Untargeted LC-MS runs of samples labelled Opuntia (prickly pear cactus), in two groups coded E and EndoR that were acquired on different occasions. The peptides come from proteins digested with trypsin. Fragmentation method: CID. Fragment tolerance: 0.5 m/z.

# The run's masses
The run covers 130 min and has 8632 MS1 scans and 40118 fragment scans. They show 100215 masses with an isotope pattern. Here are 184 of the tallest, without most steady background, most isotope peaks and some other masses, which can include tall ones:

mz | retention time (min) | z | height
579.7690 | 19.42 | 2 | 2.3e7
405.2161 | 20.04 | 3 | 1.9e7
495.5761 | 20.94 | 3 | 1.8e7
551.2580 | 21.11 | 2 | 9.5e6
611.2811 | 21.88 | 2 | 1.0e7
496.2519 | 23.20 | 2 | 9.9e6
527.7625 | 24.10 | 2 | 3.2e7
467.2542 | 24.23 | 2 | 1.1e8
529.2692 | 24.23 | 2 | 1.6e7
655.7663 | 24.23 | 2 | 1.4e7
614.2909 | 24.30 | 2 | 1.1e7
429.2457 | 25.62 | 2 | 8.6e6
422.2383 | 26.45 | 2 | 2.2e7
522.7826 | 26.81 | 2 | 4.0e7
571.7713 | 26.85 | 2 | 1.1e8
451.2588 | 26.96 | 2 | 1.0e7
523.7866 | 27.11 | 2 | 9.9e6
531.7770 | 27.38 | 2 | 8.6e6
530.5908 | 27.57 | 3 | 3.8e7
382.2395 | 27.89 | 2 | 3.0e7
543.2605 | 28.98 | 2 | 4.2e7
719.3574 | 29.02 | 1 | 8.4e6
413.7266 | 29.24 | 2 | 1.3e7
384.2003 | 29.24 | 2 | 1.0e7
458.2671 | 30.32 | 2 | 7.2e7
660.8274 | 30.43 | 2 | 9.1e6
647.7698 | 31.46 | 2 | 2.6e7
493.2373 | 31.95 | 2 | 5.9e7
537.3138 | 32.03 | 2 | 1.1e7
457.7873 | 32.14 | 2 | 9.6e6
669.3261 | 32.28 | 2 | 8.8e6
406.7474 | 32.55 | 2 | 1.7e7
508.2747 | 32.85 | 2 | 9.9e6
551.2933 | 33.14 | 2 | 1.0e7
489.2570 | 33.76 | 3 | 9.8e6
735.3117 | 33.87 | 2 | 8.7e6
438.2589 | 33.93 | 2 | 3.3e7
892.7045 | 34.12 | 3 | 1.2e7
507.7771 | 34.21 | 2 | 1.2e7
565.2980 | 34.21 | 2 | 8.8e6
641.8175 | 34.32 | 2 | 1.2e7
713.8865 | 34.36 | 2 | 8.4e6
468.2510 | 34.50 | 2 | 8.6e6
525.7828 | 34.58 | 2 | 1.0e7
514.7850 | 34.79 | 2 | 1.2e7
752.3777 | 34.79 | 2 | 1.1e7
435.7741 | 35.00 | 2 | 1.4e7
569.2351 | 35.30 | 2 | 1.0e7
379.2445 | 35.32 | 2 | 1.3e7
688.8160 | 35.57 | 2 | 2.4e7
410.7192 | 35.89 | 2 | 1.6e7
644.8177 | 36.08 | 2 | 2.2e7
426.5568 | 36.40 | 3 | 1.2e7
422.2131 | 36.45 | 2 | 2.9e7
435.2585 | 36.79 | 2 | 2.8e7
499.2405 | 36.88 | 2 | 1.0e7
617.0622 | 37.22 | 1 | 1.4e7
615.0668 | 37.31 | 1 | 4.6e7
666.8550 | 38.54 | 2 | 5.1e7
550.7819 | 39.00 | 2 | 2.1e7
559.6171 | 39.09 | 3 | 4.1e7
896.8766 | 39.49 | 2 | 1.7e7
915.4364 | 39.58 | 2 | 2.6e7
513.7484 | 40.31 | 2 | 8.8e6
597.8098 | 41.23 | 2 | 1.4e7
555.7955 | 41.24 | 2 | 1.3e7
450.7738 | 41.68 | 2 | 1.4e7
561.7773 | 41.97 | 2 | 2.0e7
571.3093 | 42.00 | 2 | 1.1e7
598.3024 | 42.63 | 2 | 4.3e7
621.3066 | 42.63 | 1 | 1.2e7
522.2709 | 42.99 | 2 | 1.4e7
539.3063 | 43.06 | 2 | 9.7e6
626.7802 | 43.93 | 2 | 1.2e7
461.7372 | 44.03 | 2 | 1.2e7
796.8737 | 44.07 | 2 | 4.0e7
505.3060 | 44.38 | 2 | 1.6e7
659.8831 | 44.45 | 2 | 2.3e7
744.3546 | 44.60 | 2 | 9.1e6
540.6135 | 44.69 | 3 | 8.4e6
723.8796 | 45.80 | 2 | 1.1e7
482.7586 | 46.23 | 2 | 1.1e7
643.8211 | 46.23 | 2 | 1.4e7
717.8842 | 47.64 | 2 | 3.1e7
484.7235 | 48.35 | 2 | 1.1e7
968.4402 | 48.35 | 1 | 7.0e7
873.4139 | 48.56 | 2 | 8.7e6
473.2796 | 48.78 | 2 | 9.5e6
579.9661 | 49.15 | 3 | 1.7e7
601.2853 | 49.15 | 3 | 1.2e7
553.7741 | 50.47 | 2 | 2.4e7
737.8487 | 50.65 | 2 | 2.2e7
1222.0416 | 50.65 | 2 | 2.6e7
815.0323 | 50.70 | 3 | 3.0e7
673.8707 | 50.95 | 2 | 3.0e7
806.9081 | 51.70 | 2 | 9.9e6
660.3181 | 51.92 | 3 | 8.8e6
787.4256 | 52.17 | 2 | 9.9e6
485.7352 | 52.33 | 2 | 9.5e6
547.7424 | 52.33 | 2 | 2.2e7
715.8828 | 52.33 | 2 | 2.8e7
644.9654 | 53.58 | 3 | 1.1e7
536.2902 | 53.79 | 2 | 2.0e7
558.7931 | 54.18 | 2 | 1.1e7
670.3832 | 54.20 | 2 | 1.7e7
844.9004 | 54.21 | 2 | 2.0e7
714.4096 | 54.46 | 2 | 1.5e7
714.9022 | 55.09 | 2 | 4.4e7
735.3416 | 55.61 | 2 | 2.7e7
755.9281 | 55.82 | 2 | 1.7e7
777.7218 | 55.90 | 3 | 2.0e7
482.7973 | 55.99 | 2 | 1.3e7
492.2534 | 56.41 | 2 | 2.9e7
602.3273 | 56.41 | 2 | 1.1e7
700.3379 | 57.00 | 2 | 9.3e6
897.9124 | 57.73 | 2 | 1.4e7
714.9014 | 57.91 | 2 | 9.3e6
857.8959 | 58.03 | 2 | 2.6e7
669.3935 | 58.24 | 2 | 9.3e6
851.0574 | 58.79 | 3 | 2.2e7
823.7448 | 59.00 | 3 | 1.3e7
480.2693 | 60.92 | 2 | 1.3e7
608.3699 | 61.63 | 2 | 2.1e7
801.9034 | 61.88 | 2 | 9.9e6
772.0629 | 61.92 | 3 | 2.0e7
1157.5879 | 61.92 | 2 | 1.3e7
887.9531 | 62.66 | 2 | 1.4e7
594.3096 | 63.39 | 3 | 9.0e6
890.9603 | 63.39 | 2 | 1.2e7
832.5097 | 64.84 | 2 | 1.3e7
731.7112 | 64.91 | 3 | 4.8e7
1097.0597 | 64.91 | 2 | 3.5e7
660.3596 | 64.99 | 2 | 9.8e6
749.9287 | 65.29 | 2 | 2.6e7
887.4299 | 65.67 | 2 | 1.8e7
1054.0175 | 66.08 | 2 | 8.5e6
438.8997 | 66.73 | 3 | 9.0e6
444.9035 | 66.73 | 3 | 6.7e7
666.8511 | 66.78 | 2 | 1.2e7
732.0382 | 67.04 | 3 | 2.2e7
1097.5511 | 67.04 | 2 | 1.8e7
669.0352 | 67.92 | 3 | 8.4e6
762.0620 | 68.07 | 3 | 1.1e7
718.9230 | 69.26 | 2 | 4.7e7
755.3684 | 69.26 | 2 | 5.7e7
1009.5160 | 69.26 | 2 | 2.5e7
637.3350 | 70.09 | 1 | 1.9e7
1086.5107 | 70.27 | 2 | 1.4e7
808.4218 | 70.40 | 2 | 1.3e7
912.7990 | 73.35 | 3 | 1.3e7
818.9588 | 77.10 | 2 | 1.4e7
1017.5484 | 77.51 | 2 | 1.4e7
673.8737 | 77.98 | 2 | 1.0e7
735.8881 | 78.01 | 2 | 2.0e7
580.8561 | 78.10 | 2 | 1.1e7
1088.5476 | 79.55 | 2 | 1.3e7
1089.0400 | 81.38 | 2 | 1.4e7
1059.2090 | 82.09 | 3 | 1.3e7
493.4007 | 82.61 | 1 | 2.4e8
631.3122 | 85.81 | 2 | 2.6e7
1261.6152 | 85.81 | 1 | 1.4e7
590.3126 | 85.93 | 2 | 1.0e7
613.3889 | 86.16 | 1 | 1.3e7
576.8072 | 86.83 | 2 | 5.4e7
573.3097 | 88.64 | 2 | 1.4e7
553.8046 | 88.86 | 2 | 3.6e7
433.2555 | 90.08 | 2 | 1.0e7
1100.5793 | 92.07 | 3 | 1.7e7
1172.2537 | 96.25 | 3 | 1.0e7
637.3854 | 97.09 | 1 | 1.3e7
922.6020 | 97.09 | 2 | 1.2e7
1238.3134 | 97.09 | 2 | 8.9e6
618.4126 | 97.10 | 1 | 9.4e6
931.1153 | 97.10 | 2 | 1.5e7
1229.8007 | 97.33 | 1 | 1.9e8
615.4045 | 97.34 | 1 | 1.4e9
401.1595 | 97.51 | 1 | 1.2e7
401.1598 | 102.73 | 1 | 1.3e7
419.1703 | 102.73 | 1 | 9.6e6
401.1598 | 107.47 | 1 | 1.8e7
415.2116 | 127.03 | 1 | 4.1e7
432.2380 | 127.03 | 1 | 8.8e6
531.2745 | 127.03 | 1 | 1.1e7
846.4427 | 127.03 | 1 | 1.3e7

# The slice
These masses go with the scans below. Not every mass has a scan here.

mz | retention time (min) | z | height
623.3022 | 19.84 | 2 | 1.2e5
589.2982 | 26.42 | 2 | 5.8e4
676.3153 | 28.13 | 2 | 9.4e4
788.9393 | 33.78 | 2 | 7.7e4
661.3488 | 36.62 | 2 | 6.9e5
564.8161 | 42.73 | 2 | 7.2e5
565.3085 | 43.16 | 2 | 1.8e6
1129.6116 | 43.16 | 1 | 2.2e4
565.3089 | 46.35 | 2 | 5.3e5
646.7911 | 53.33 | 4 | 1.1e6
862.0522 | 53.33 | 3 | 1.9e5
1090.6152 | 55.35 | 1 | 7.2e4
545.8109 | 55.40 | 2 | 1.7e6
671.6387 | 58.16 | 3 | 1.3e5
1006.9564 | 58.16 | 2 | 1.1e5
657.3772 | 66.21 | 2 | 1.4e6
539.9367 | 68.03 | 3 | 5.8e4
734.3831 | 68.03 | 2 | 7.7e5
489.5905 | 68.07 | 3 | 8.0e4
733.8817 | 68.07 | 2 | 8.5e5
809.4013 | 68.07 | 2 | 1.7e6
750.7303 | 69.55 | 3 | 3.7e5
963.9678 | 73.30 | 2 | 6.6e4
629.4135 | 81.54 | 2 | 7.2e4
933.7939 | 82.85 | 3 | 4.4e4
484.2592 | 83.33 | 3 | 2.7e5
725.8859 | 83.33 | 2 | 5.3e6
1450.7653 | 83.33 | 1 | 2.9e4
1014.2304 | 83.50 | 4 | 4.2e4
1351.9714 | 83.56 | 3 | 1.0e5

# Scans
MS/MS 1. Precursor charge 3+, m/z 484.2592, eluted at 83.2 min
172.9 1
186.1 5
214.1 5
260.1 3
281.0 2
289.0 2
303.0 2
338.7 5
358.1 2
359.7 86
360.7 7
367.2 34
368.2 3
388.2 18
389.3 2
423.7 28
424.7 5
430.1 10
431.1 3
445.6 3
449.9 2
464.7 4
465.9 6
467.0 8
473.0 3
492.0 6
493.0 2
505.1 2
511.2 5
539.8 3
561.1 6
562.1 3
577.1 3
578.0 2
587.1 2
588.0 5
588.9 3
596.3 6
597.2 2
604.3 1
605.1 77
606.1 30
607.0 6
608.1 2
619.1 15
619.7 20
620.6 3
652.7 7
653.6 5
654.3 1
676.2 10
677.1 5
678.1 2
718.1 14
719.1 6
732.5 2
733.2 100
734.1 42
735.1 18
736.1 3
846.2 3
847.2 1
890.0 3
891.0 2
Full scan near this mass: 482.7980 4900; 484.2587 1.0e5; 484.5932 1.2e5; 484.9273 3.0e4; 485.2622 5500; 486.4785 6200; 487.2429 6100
Top candidate: NVYDIIGDMGLLK
How sure: 99%
Other possibilities: none
Peaks accounted for: 733.2 (y7+) | 359.7 (b6++) | 605.1 (b5+) | 734.1 (y7+ isotope) | 367.2 (y7++) | 606.1 (b5+ isotope) | 423.7 (y8++) | 619.7 (y11++) | 388.2 (b7++) | 718.1 (b6+) | 676.2 (y6+) | 430.1 (y4+) | 652.7 (b12++) | 596.3 (b11++) | 561.1 (y5+) | 492.0 (b4+) | 719.1 (b6+ isotope) | 677.1 (y6+ isotope) | 338.7 (y6++) | 214.1 (b2+) | 511.2 (b9++) | 260.1 (y2+) | 562.1 (y5+ isotope) | 445.6 (b8++) | 577.1 (a5+) | 846.2 (y8+) | 431.1 (y4+ isotope) | 493.0 (b4+ isotope) | 847.2 (y8+ isotope)

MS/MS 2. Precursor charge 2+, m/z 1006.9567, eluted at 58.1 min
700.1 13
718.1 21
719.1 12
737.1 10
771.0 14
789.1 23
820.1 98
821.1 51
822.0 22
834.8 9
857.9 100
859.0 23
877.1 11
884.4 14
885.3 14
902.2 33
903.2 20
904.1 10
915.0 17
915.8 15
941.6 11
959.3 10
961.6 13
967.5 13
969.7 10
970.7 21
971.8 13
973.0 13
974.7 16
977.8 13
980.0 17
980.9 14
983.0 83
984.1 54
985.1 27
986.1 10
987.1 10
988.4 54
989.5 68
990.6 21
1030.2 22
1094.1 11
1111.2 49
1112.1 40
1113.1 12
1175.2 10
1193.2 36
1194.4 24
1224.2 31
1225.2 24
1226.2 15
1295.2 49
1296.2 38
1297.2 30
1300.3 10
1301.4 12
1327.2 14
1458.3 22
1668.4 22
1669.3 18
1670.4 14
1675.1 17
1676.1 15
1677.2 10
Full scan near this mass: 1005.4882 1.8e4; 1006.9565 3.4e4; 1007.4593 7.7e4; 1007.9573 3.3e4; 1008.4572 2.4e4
Top candidate: PSC(+57.02)PLYAIQYPC(+57.02)EVC(+57.02)R
How sure: 99%
Other possibilities: none
Peaks accounted for: 820.1 (y6+) | 983.0 (y7+) | 984.1 (y7+ isotope) | 821.1 (y6+ isotope) | 1111.2 (y8+) | 1295.2 (y10+) | 1112.1 (y8+ isotope) | 1296.2 (y10+ isotope) | 1193.2 (b10+) | 902.2 (b8+) | 1224.2 (y9+) | 1194.4 (b10+ isotope) | 1225.2 (y9+ isotope) | 789.1 (b7+) | 1668.4 (y13+) | 1030.2 (b9+) | 1458.3 (y11+) | 718.1 (b6+) | 903.2 (b8+ isotope) | 1669.3 (y13+ isotope) | 771.0 (b7-H2O+) | 719.1 (b6+ isotope) | 1094.1 (y8-NH3+) | 1175.2 (b10-H2O+) | 834.8 (y13++)

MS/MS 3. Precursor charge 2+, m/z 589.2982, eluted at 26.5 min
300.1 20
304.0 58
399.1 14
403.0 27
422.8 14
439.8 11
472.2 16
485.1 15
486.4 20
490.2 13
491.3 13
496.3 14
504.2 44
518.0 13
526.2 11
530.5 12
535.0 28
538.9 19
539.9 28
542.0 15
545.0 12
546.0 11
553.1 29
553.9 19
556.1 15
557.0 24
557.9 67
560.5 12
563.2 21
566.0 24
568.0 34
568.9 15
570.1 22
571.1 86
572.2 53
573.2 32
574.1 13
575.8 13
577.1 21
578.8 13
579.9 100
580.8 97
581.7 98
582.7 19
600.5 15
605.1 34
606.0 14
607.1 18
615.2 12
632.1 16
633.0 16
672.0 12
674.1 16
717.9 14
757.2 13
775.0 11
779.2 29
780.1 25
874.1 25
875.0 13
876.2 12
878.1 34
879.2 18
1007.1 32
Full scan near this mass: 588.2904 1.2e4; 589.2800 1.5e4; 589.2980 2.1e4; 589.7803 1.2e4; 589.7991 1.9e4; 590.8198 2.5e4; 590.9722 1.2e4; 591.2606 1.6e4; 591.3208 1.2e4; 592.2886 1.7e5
Top candidate: VAQVM(+15.99)ETIDR
How sure: 99%
Other possibilities: none
Peaks accounted for: 579.9 (p-H2O++) | 504.2 (y4+) | 1007.1 (y8+) | 403.0 (y3+) | 674.1 (b6+) | 757.2 (b7-H2O+) | 545.0 (b5+) | 775.0 (b7+)

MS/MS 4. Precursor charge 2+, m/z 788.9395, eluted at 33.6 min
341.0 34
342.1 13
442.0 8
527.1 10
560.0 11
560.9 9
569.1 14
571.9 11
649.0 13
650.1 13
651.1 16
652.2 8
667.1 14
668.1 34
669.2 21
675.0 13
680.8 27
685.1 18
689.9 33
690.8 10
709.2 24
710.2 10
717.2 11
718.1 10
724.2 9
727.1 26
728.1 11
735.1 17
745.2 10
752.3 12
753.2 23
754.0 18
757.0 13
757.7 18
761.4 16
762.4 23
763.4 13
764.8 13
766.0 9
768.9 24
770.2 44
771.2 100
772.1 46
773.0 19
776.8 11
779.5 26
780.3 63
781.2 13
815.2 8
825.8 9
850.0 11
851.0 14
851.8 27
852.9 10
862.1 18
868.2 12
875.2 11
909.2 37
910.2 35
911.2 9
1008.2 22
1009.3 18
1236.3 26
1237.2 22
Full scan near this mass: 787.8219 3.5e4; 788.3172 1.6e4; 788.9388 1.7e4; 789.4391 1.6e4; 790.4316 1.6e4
Top candidate: VVQNQVEAPVATPPK
How sure: 99%
Other possibilities: none
Peaks accounted for: 780.3 (y8+) | 909.2 (y9+) | 341.0 (y3+) | 668.1 (b6+) | 689.9 (y13++) | 1236.3 (b12+) | 709.2 (y7+) | 1008.2 (y10+) | 1237.2 (b12+ isotope) | 1009.3 (y10+ isotope) | 651.1 (b6-NH3+) | 569.1 (b5+) | 650.1 (b6-H2O+) | 781.2 (y8+ isotope) | 868.2 (b8+) | 710.2 (y7+ isotope) | 652.2 (b6-NH3+ isotope) | 442.0 (y4+)

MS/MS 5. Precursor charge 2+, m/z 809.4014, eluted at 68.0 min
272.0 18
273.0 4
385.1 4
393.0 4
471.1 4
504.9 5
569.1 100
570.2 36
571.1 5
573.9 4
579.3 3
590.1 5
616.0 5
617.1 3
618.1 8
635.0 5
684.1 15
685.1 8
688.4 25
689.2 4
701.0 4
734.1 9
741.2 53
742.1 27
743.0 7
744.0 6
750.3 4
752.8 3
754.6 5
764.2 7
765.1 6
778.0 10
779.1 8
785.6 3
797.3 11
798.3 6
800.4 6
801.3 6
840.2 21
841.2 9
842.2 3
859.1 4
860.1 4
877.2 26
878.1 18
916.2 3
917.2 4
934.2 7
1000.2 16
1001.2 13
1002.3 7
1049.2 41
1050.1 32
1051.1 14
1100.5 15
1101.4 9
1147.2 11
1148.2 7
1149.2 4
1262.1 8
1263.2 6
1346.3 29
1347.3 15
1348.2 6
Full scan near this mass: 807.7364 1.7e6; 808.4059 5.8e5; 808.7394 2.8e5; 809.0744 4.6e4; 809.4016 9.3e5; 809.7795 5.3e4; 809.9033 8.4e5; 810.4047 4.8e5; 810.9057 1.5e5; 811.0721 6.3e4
Top candidate: IELDFC(+57.02)VGDPSLPR
How sure: 99%
Other possibilities: none
Peaks accounted for: 569.1 (y5+) | 741.2 (y7+) | 1049.2 (b9+) | 570.2 (y5+ isotope) | 1050.1 (b9+ isotope) | 1346.3 (b12+) | 742.1 (y7+ isotope) | 877.2 (b7+) | 688.4 (y12++) | 840.2 (y8+) | 272.0 (y2+) | 878.1 (b7+ isotope) | 1000.2 (y9+) | 1347.3 (b12+ isotope) | 684.1 (y6+) | 1147.2 (y10+) | 778.0 (b6+) | 841.2 (y8+ isotope) | 618.1 (b5+) | 685.1 (y6+ isotope) | 1148.2 (y10+ isotope) | 934.2 (b8+) | 590.1 (a5+) | 385.1 (y3+) | 471.1 (b4+) | 750.3 (a6+) | 859.1 (b7-H2O+) | 916.2 (b8-H2O+) | 752.8 (y13++)

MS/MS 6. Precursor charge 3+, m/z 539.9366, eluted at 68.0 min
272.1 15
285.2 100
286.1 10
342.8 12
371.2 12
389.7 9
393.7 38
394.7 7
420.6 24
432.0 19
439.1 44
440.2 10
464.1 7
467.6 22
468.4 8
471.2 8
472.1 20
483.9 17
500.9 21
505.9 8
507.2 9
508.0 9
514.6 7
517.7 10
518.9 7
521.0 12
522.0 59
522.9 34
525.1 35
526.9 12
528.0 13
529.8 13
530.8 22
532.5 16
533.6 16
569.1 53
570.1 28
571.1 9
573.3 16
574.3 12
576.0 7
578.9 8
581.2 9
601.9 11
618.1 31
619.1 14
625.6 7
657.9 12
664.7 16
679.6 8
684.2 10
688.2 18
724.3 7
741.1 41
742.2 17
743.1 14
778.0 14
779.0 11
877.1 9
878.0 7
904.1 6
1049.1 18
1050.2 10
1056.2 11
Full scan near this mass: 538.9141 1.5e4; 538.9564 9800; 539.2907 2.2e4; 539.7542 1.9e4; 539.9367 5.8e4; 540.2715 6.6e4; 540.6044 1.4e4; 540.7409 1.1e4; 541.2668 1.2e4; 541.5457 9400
Same neutral mass as scan 5, in a different charge state and at about the same time. Recurring here: scan 5's b6+, b7+, b9+, y2+, y5+, y6+, y7+ and y12++.
Top candidate: IELDFC(+57.02)VGDPSLPR
How sure: 99%
Other possibilities: none
Peaks accounted for: 285.2 (y5++) | 569.1 (y5+) | 439.1 (b7++) | 741.1 (y7+) | 525.1 (b9++) | 618.1 (b5+) | 420.6 (y8++) | 467.6 (b8++) | 500.9 (y9++) | 472.1 (y4+) | 688.2 (y12++) | 1049.1 (b9+) | 742.2 (y7+ isotope) | 272.1 (y2+) | 778.0 (b6+) | 619.1 (b5+ isotope) | 371.2 (y7++) | 342.8 (y6++) | 684.2 (y6+) | 1050.2 (b9+ isotope) | 877.1 (b7+) | 471.2 (b4+) | 724.3 (y7-NH3+)

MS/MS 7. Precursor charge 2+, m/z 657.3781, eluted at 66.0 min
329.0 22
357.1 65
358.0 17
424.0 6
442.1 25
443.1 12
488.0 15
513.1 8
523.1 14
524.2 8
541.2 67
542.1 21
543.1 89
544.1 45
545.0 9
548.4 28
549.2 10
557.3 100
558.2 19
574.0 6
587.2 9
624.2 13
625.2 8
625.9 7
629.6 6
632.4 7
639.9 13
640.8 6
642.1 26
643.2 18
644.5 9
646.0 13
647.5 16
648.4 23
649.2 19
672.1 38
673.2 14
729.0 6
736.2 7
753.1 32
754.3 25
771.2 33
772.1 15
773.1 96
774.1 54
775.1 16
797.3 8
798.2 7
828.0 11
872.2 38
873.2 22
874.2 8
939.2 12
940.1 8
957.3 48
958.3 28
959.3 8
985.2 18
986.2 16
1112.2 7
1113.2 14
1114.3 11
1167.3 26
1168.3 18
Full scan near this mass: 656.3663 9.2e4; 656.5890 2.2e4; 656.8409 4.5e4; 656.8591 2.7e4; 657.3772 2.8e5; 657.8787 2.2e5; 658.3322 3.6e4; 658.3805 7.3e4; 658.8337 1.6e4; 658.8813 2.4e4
Top candidate: SIQLVTEWPIK
How sure: 99%
Other possibilities: none
Peaks accounted for: 557.3 (y9++) | 773.1 (y6+) | 543.1 (y4+) | 541.2 (b5+) | 357.1 (y3+) | 774.1 (y6+ isotope) | 957.3 (b8+) | 872.2 (y7+) | 672.1 (y5+) | 771.2 (b7+) | 753.1 (b7-H2O+) | 958.3 (b8+ isotope) | 642.1 (b6+) | 1167.3 (b10+) | 442.1 (b4+) | 648.4 (p-H2O++) | 873.2 (y7+ isotope) | 329.0 (b3+) | 542.1 (b5+ isotope) | 1168.3 (b10+ isotope) | 985.2 (y8+) | 358.0 (y3+ isotope) | 772.1 (b7+ isotope) | 523.1 (b5-H2O+) | 673.2 (y5+ isotope) | 1113.2 (y9+) | 624.2 (b6-H2O+) | 939.2 (b8-H2O+) | 1114.3 (y9+ isotope) | 940.1 (b8-H2O+ isotope) | 513.1 (a5+) | 424.0 (b4-H2O+)

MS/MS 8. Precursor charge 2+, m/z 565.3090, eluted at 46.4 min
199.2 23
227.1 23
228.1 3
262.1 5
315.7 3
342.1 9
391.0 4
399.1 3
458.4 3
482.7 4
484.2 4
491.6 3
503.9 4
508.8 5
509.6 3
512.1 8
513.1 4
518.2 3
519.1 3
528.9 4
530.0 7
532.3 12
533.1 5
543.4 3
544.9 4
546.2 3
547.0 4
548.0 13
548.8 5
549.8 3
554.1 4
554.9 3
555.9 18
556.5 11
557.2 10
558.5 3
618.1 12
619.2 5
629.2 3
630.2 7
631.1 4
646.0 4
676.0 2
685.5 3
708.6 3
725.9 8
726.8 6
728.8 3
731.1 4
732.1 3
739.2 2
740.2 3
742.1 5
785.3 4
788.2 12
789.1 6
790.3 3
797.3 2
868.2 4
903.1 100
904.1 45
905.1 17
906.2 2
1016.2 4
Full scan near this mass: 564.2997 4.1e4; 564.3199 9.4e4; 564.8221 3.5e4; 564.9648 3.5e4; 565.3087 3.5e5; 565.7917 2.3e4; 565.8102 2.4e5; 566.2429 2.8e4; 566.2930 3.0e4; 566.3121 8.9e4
Top candidate: IIN(+0.98)GLNLEDK
How sure: 95%
Other possibilities: none
Peaks accounted for: 903.1 (y8+) | 904.1 (y8+ isotope) | 199.2 (a2+) | 227.1 (b2+) | 555.9 (p-H2O++) | 618.1 (y5+) | 788.2 (y7+) | 557.2 (p-NH3++) | 342.1 (b3+) | 512.1 (b5+) | 789.1 (y7+ isotope) | 619.2 (y5+ isotope) | 262.1 (y2+) | 503.9 (y4+) | 391.0 (y3+) | 731.1 (y6+) | 868.2 (b8+) | 399.1 (b4+) | 739.2 (b7+)

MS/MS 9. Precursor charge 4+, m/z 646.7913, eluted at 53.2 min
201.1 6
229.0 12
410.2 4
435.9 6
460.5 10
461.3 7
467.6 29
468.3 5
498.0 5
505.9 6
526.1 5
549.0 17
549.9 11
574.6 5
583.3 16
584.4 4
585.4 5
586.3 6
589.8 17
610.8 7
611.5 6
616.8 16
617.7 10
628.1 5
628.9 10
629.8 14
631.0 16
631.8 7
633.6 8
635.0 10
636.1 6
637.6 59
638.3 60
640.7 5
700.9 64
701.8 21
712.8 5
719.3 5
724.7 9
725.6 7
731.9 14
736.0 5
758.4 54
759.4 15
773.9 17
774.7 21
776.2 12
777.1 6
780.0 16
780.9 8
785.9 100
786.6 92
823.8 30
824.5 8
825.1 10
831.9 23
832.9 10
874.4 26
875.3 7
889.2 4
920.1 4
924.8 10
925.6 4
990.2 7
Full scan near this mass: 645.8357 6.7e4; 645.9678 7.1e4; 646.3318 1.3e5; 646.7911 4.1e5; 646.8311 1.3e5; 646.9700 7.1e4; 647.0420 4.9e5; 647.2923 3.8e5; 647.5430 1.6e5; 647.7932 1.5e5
Top candidate: VEYGDATTTMDPADAHSISHYFR
How sure: 90%
Other possibilities: none
Peaks accounted for: 700.9 (y12++ or b20+++) | 758.4 (y13++) | 823.8 (y14++) | 874.4 (y15++) | 616.8 (y10++) | 731.9 (y20+++) | 229.0 (b2+) | 924.8 (y16++) | 201.1 (a2+) | 468.3 (y3-NH3+)

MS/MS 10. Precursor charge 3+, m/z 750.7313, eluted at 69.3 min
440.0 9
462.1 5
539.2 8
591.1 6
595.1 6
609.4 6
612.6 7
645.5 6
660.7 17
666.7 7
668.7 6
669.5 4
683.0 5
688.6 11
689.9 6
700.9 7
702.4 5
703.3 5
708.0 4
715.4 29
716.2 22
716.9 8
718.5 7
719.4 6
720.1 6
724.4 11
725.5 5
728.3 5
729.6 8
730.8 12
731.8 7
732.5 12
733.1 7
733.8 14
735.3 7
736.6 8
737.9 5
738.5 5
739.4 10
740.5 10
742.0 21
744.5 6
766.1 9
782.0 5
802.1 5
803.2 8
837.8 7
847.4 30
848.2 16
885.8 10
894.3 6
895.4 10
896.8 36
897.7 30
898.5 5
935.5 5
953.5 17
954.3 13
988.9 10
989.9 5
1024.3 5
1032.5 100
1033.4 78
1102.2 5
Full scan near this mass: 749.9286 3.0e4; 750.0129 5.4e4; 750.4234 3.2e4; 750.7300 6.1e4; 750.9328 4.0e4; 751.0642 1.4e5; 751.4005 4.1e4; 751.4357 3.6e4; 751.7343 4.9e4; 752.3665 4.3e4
Top candidate: SVSAIVYVVDAADRDNISISR
How sure: 99%
Other possibilities: none
Peaks accounted for: 1032.5 (y19++) | 896.8 (y16++) | 847.4 (y15++) | 953.5 (y17++) | 724.4 (b14++) | 895.4 (b17++) | 988.9 (y18++) | 766.1 (y14++) | 539.2 (b6-H2O+) | 609.4 (y11++) | 462.1 (y4+) | 702.4 (b7-H2O+)

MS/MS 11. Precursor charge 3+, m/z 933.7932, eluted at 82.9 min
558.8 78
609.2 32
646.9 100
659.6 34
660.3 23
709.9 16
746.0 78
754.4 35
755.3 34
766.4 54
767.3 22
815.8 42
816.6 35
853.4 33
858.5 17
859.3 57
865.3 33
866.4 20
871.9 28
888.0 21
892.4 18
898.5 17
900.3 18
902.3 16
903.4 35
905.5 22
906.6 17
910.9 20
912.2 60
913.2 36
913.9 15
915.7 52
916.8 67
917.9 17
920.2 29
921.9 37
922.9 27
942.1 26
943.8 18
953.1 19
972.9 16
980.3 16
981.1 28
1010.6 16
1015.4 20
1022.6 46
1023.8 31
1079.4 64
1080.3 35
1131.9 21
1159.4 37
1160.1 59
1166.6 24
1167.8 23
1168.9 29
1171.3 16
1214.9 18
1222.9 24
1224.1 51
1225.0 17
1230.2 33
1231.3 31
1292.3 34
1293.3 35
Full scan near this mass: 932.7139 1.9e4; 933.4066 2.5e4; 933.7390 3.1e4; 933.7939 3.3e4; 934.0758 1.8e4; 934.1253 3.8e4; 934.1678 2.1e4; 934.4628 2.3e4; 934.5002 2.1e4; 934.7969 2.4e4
Top candidate: (-17.03)-QIQEC(+57.02)NWQVVNVTTPANYFHVLR
How sure: 99%
Other possibilities: none
Peaks accounted for: 1079.4 (y18++) | 859.3 (y21+++) | 766.4 (y13++) | 1224.1 (y20++) | 1022.6 (y17++) | 815.8 (y14++) | 1159.4 (y19++) | 865.3 (y15++) | 660.3 (y11++) | 709.9 (y12++)

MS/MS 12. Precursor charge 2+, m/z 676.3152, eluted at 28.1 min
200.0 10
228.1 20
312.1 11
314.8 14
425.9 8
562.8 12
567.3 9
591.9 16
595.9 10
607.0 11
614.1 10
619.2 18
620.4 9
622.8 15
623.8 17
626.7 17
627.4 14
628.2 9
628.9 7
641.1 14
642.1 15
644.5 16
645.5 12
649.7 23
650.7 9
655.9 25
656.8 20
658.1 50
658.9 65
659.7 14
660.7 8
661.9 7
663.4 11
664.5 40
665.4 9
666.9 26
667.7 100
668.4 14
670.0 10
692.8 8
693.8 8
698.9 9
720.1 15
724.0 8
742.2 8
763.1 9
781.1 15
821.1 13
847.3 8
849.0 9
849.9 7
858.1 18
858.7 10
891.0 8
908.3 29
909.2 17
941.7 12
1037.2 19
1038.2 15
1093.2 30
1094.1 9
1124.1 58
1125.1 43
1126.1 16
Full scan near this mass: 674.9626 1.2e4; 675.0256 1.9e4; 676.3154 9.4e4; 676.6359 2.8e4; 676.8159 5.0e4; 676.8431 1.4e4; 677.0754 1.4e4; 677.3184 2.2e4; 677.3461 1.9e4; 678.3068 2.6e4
Top candidate: NLSESTTDDELK
How sure: 40%
Other possibilities: NLSESTTDEDLK, 35%; anything else, 25%
More than one peptide fits the precursor and some of the fragments.
Peaks accounted for, assuming the first: 1124.1 (y10+) | 1125.1 (y10+ isotope) | 908.3 (y8+) | 228.1 (b2+) | 1037.2 (y9+) | 619.2 (y5+) | 909.2 (y8+ isotope) | 1038.2 (y9+ isotope) | 720.1 (y6+) | 314.8 (b3+) | 821.1 (y7+) | 562.8 (y10++) | 614.1 (b6-H2O+) | 200.0 (a2+) | 620.4 (y5+ isotope) | 891.0 (y8-NH3+)

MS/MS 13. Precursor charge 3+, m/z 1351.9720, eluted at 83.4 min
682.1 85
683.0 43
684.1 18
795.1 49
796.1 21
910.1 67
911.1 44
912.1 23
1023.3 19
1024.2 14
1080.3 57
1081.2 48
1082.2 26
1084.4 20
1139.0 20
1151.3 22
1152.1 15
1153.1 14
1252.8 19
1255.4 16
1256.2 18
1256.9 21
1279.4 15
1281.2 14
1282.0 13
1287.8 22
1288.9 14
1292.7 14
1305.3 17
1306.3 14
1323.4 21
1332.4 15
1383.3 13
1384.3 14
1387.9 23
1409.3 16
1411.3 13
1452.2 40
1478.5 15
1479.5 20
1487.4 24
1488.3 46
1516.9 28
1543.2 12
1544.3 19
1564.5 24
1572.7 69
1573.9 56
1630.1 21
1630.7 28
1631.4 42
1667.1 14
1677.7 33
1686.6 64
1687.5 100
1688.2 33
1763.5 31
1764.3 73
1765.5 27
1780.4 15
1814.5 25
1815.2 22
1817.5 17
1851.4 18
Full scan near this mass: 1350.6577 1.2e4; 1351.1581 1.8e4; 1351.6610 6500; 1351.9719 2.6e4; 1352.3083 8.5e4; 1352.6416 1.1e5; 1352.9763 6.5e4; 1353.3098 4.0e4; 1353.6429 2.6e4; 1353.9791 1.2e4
Top candidate: VTLITPSGKQ(+0.98)EVEC(+57.02)PDDQYILDAAEEAGIDLPYSC(+57.02)R
How sure: 55%
Other possibilities: VTLITPSGKQEVEC(+57.02)PDDQ(+0.98)YILDAAEEAGIDLPYSC(+57.02)R, 20%; anything else, 25%
The doubt is over which residue is modified.
Peaks accounted for, assuming the first: 682.1 (y5+) | 1572.7 (b29++) | 910.1 (y7+) | 1686.6 (b31++) | 1080.3 (y9+) | 795.1 (y6+) | 911.1 (y7+ isotope) | 683.0 (y5+ isotope) | 1452.2 (b26++) | 1677.7 (b31-H2O++) | 1763.5 (y31++) | 1814.5 (y32++) | 1487.4 (b27++) | 1387.9 (b25++) | 1151.3 (y10+) | 1287.8 (b23++) | 1630.1 (b30++) | 1323.4 (b24++) | 796.1 (y6+ isotope) | 1023.3 (y8+) | 1256.2 (y22++) | 1409.3 (y12+) | 1478.5 (b27-H2O++) | 1152.1 (y10+ isotope) | 1024.2 (y8+ isotope)

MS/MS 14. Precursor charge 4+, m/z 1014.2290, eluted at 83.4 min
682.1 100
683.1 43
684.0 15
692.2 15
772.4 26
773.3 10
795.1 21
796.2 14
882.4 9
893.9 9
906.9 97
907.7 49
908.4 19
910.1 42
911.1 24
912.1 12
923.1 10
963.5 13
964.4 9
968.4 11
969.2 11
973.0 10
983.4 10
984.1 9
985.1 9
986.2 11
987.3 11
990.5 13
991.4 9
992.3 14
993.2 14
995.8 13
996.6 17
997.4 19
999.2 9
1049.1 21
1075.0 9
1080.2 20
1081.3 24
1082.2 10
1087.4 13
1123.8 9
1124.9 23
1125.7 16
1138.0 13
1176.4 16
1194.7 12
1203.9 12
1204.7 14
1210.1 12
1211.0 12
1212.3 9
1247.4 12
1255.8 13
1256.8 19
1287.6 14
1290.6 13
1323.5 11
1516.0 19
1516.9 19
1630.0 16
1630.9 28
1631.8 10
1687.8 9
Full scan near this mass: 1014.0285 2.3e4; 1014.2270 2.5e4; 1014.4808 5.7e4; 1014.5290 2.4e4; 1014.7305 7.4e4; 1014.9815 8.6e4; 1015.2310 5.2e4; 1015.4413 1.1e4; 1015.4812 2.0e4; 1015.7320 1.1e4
Top candidate: VTLITPSGKQ(+0.98)EVEC(+57.02)PDDQYILDAAEEAGIDLPYSC(+57.02)R
How sure: 60%
Other possibilities: VTLITPSGKQEVEC(+57.02)PDDQ(+0.98)YILDAAEEAGIDLPYSC(+57.02)R, 15%; anything else, 25%
The doubt is over which residue is modified.
Peaks accounted for, assuming the first: 682.1 (y5+) | 683.1 (y5+ isotope) | 910.1 (y7+) | 772.4 (b14++) | 911.1 (y7+ isotope) | 1081.3 (b19++) | 795.1 (y6+) | 1080.2 (y9+) | 1516.0 (b28++) | 1630.0 (b30++) | 692.2 (b13++) | 1287.6 (b23++) | 796.2 (y6+ isotope) | 1138.0 (b20++) | 1255.8 (y22++) | 1194.7 (b21++)

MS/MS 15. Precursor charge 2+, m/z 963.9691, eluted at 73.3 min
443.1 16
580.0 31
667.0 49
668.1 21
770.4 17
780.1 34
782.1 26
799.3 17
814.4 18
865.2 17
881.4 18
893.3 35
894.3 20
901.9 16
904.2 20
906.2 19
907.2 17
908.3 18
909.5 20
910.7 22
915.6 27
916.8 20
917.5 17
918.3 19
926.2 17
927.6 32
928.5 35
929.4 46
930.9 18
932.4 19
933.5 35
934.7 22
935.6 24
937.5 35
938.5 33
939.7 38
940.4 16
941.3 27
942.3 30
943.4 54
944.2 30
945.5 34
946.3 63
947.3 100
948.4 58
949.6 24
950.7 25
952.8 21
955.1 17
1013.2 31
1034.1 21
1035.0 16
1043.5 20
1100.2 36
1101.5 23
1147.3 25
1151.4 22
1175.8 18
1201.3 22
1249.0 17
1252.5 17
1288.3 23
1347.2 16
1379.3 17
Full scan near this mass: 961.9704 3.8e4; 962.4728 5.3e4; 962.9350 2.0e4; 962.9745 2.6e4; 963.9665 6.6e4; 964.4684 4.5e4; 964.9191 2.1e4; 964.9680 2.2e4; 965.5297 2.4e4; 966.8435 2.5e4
Top candidate: C(+57.02)FAAVENEIILSGFDNK
How sure: 90%
Other possibilities: none
Peaks accounted for: 667.0 (y6+) | 893.3 (y8+) | 780.1 (y7+) | 580.0 (y5+) | 1147.3 (b10+) | 1034.1 (b9+) | 668.1 (y6+ isotope) | 904.2 (b8-NH3+) | 894.3 (y8+ isotope) | 955.1 (p-H2O++) | 1035.0 (b9+ isotope)

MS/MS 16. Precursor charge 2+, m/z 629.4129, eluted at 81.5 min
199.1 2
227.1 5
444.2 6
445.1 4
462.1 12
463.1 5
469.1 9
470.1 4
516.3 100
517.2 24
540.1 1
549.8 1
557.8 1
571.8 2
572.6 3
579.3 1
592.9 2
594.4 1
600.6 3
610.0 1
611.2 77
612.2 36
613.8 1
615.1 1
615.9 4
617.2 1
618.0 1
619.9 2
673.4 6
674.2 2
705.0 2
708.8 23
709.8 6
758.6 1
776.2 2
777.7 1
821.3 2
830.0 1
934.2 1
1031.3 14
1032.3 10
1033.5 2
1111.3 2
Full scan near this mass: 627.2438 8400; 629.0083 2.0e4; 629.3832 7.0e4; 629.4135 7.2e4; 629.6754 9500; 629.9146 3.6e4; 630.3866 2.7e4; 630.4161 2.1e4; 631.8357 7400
Top candidate: LLPLYTLALIK
How sure: 50%
Other possibilities: LLPLYTLALLK, 50%
Mass alone cannot separate the I and L versions.
Peaks accounted for, assuming the first: 516.3 (y9++) | 1031.3 (y9+) | 1032.3 (y9+ isotope) | 444.2 (y4+) | 673.4 (a6+) | 227.1 (b2+) | 199.1 (a2+) | 821.3 (y7+)

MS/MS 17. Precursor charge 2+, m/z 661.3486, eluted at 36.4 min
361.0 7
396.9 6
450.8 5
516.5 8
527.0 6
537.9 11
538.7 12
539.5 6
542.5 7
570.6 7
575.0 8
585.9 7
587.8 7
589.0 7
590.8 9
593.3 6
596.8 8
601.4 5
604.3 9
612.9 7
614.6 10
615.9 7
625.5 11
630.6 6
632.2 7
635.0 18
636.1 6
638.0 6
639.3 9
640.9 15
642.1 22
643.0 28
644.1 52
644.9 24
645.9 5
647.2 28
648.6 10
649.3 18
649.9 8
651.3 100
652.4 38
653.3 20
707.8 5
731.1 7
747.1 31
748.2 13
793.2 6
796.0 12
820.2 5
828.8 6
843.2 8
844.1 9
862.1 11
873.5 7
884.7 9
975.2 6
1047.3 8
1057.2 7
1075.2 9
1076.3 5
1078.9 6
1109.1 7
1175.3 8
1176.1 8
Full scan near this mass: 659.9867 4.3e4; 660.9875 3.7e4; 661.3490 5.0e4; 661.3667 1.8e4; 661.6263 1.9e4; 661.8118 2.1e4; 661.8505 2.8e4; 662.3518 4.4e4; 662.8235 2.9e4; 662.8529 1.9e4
Top candidate: FVNVDRPFAEK
How sure: 99%
Other possibilities: none
Peaks accounted for: 747.1 (y6+) | 748.2 (y6+ isotope) | 862.1 (y7+) | 590.8 (y5+) | 1075.2 (y9+) | 844.1 (y7-H2O+) | 575.0 (b5+) | 1175.3 (b10+) | 361.0 (b3+) | 731.1 (b6+) | 1057.2 (y9-H2O+) | 975.2 (b8+) | 1076.3 (y9+ isotope)

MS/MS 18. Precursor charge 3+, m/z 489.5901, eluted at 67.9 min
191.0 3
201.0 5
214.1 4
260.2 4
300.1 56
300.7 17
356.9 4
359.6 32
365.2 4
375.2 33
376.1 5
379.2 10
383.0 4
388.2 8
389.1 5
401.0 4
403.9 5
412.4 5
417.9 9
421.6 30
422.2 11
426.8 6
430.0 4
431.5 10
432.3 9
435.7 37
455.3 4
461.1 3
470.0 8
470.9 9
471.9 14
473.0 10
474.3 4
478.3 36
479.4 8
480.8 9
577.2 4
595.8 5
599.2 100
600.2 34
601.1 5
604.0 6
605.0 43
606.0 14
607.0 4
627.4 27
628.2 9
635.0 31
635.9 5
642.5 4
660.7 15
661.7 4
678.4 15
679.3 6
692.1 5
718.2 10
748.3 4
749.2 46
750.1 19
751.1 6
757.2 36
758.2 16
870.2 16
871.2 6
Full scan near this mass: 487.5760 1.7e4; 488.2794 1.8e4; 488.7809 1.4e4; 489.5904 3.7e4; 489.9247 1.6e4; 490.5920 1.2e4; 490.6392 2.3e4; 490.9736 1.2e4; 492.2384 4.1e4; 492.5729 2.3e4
Against scan 1, this peptide measures about 15.99 Da heavier. Shared peaks include scan 1's b2+, b6++, b7++ and y2+. Moved by the same mass, divided by the ion's charge: that scan's b12++ to 660.7, y7+ to 749.2, y7++ to 375.2, y11++ to 627.4.
Top candidate: NVYDIIGDM(+15.99)GLLK
How sure: 99%
Other possibilities: none
Peaks accounted for: 749.2 (y7+) | 375.2 (y7++) | 359.6 (b6++) | 627.4 (y11++) | 750.1 (y7+ isotope) | 660.7 (b12++) | 379.2 (b7-H2O++) | 388.2 (b7++) | 412.4 (y4-H2O+) | 214.1 (b2+) | 260.2 (y2+)

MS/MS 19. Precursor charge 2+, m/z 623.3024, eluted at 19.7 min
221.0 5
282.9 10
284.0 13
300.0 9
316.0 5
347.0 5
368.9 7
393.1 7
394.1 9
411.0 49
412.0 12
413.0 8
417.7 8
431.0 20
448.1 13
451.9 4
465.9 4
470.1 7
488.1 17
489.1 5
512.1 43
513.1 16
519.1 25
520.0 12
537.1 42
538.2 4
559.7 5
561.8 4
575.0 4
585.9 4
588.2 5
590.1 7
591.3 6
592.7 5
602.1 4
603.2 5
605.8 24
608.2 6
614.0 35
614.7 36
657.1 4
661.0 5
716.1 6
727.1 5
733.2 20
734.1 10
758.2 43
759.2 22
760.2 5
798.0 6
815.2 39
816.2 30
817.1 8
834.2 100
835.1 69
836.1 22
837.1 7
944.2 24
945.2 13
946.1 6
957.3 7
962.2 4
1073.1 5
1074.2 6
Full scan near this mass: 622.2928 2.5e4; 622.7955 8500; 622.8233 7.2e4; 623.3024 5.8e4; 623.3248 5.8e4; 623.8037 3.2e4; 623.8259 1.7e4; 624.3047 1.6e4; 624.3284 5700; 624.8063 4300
Top candidate: ATEEGPAAATEAK
How sure: 99%
Other possibilities: none
Peaks accounted for: 758.2 (y8+) | 537.1 (y11++) | 815.2 (y9+) | 614.0 (p-H2O++) | 519.1 (y5+) | 944.2 (y10+) | 759.2 (y8+ isotope) | 431.0 (b4+) | 488.1 (b5+) | 284.0 (b3-H2O+) | 448.1 (y4+) | 945.2 (y10+ isotope) | 470.1 (b5-H2O+) | 590.1 (y6+) | 489.1 (b5+ isotope) | 727.1 (b8+) | 347.0 (y3+)

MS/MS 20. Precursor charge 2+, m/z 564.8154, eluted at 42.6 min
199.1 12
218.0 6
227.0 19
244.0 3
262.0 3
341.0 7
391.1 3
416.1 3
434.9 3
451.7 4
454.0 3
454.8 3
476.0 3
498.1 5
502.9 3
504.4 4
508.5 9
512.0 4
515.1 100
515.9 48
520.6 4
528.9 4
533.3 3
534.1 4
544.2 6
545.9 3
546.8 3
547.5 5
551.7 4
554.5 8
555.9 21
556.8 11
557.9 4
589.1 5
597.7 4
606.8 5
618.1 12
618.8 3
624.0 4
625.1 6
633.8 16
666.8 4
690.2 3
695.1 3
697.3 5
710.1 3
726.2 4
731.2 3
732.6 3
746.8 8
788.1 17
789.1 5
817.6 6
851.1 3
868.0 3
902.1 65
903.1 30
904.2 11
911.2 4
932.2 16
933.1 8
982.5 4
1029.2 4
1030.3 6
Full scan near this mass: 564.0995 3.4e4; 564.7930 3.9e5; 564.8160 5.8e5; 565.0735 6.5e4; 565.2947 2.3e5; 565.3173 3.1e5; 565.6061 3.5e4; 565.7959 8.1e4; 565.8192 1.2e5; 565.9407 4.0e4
Compared with scan 8, this peptide measures about 0.99 Da lighter. The peaks in common include scan 8's b2+, y2+, y3+, y5+, y6+ and y7+.
Top candidate: IINGLNLEDK
How sure: 99%
Other possibilities: none
Peaks accounted for: 902.1 (y8+) | 903.1 (y8+ isotope) | 555.9 (p-H2O++) | 227.0 (b2+) | 788.1 (y7+) | 618.1 (y5+) | 508.5 (y9++) | 341.0 (b3+) | 625.1 (b6+) | 789.1 (y7+ isotope) | 244.0 (y2-H2O+) | 391.1 (y3+) | 262.0 (y2+) | 731.2 (y6+)

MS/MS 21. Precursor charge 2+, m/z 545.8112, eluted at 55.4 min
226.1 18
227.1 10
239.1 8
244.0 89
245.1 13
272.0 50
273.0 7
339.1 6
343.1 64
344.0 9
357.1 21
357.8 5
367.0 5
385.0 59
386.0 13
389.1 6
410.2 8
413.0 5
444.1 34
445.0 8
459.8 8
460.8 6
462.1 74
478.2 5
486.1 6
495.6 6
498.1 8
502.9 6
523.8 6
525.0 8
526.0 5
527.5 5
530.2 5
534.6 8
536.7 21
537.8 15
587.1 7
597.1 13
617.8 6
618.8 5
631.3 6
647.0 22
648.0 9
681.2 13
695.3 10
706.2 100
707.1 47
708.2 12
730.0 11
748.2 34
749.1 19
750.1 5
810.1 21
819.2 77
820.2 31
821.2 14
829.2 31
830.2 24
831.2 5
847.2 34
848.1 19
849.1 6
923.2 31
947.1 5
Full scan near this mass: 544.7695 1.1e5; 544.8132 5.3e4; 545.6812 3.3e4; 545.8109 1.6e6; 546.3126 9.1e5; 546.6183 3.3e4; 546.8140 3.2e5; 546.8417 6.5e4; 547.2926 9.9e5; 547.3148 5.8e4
Top candidate: N(+0.98)GVLYVTVPK
How sure: 98%
Other possibilities: none
Peaks accounted for: 706.2 (y6+) | 244.0 (y2+) | 819.2 (y7+) | 343.1 (y3+) | 385.0 (b4+) | 272.0 (b3+) | 707.1 (y6+ isotope) | 748.2 (b7+) | 847.2 (b8+) | 444.1 (y4+) | 820.2 (y7+ isotope) | 647.0 (b6+) | 357.1 (a4+) | 536.7 (p-H2O++) | 749.1 (b7+ isotope) | 848.1 (b8+ isotope) | 386.0 (b4+ isotope) | 648.0 (b6+ isotope) | 410.2 (y7++) | 459.8 (y8++) | 445.0 (y4+ isotope) | 367.0 (b4-H2O+) | 530.2 (b5-H2O+)

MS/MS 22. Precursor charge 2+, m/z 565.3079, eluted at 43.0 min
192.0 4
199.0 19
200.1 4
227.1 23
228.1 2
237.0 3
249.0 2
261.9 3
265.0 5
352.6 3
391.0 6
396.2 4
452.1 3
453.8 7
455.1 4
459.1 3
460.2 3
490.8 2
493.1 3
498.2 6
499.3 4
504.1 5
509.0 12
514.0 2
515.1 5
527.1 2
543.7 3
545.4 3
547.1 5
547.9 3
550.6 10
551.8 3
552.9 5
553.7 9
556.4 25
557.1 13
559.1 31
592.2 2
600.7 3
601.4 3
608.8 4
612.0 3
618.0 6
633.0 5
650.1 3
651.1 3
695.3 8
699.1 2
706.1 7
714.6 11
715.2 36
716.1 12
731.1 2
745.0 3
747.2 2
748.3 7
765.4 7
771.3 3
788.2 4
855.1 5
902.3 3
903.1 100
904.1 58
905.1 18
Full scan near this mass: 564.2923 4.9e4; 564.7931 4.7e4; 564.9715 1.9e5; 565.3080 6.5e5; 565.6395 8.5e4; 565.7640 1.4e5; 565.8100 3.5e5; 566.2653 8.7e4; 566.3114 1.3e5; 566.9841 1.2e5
Same precursor as scan 8, but 3 min earlier. Recurring here: that scan's b2+, y2+, y3+, y4+, y6+, y7+ and y8+.
Top candidate: IIN(+0.98)GLNLEDK
How sure: 98%
Other possibilities: none
Peaks accounted for: 903.1 (y8+) | 904.1 (y8+ isotope) | 556.4 (p-H2O++) | 227.1 (b2+) | 199.0 (a2+) | 509.0 (y9++) | 391.0 (y3+) | 504.1 (y4+) | 788.2 (y7+) | 261.9 (y2+) | 731.1 (y6+)

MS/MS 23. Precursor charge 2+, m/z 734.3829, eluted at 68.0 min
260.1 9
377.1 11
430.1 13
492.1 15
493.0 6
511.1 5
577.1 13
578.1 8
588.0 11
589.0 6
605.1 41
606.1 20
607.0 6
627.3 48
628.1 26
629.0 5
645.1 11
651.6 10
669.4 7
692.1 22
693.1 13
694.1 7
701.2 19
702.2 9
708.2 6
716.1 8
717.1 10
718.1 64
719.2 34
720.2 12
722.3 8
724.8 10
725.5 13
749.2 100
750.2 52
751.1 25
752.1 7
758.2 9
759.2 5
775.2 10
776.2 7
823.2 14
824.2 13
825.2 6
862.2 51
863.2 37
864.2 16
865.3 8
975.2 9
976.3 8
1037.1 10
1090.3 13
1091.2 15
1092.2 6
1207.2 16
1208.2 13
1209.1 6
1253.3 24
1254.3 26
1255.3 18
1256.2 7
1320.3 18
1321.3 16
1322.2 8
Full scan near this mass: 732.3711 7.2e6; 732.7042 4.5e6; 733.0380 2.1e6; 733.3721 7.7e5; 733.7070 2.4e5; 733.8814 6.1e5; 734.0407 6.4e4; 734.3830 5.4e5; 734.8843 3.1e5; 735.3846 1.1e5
Top candidate: NVYDIIGDM(+15.99)GLLK with an M+1 precursor
How sure: 99%
Other possibilities: none
Peaks accounted for: 749.2 (y7+) | 718.1 (b6+) | 750.2 (y7+ isotope) | 862.2 (y8+) | 627.3 (y11++) | 605.1 (b5+) | 719.2 (b6+ isotope) | 1253.3 (y11+) | 692.1 (y6+) | 606.1 (b5+ isotope) | 1320.3 (b12+) | 1207.2 (b11+) | 1321.3 (b12+ isotope) | 492.1 (b4+) | 1090.3 (y10+) | 577.1 (y5+) | 1208.2 (b11+ isotope) | 430.1 (y4+) | 693.1 (y6+ isotope) | 588.0 (b5-NH3+) | 1037.1 (b9+) | 724.8 (p-H2O++) | 775.2 (b7+) | 975.2 (y9+) | 260.1 (y2+) | 758.2 (b7-NH3+) | 493.0 (b4+ isotope) | 759.2 (b7-NH3+ isotope)

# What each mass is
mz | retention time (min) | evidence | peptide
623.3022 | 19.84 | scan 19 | ATEEGPAAATEAK
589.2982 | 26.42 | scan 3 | VAQVM(+15.99)ETIDR
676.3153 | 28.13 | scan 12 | NLSESTTDDELK (only a guess)
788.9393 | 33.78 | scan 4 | VVQNQVEAPVATPPK
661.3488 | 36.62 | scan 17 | FVNVDRPFAEK
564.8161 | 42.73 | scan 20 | IINGLNLEDK
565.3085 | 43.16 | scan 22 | IIN(+0.98)GLNLEDK
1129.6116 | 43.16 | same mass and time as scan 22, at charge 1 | IIN(+0.98)GLNLEDK
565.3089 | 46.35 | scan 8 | IIN(+0.98)GLNLEDK
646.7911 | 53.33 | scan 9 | VEYGDATTTMDPADAHSISHYFR
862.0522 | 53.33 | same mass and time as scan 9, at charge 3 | VEYGDATTTMDPADAHSISHYFR
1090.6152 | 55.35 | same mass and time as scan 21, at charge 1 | N(+0.98)GVLYVTVPK
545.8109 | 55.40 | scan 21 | N(+0.98)GVLYVTVPK
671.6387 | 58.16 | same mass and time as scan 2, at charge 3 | PSC(+57.02)PLYAIQYPC(+57.02)EVC(+57.02)R
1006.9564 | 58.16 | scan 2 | PSC(+57.02)PLYAIQYPC(+57.02)EVC(+57.02)R
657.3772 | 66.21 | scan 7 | SIQLVTEWPIK
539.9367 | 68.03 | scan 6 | IELDFC(+57.02)VGDPSLPR
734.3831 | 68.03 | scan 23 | NVYDIIGDM(+15.99)GLLK with an M+1 precursor
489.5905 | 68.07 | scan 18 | NVYDIIGDM(+15.99)GLLK
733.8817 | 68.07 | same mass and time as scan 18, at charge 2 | NVYDIIGDM(+15.99)GLLK
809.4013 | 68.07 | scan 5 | IELDFC(+57.02)VGDPSLPR
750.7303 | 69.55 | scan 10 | SVSAIVYVVDAADRDNISISR
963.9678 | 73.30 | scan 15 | C(+57.02)FAAVENEIILSGFDNK
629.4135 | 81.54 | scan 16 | LLPLYTLALIK (I or L uncertain)
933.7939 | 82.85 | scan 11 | (-17.03)-QIQEC(+57.02)NWQVVNVTTPANYFHVLR
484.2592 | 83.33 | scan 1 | NVYDIIGDMGLLK
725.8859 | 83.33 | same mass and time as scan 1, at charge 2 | NVYDIIGDMGLLK
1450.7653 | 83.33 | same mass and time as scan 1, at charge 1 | NVYDIIGDMGLLK
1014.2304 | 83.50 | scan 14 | VTLITPSGKQ(+0.98)EVEC(+57.02)PDDQYILDAAEEAGIDLPYSC(+57.02)R (uncertain)
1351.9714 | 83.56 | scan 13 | VTLITPSGKQ(+0.98)EVEC(+57.02)PDDQYILDAAEEAGIDLPYSC(+57.02)R (uncertain)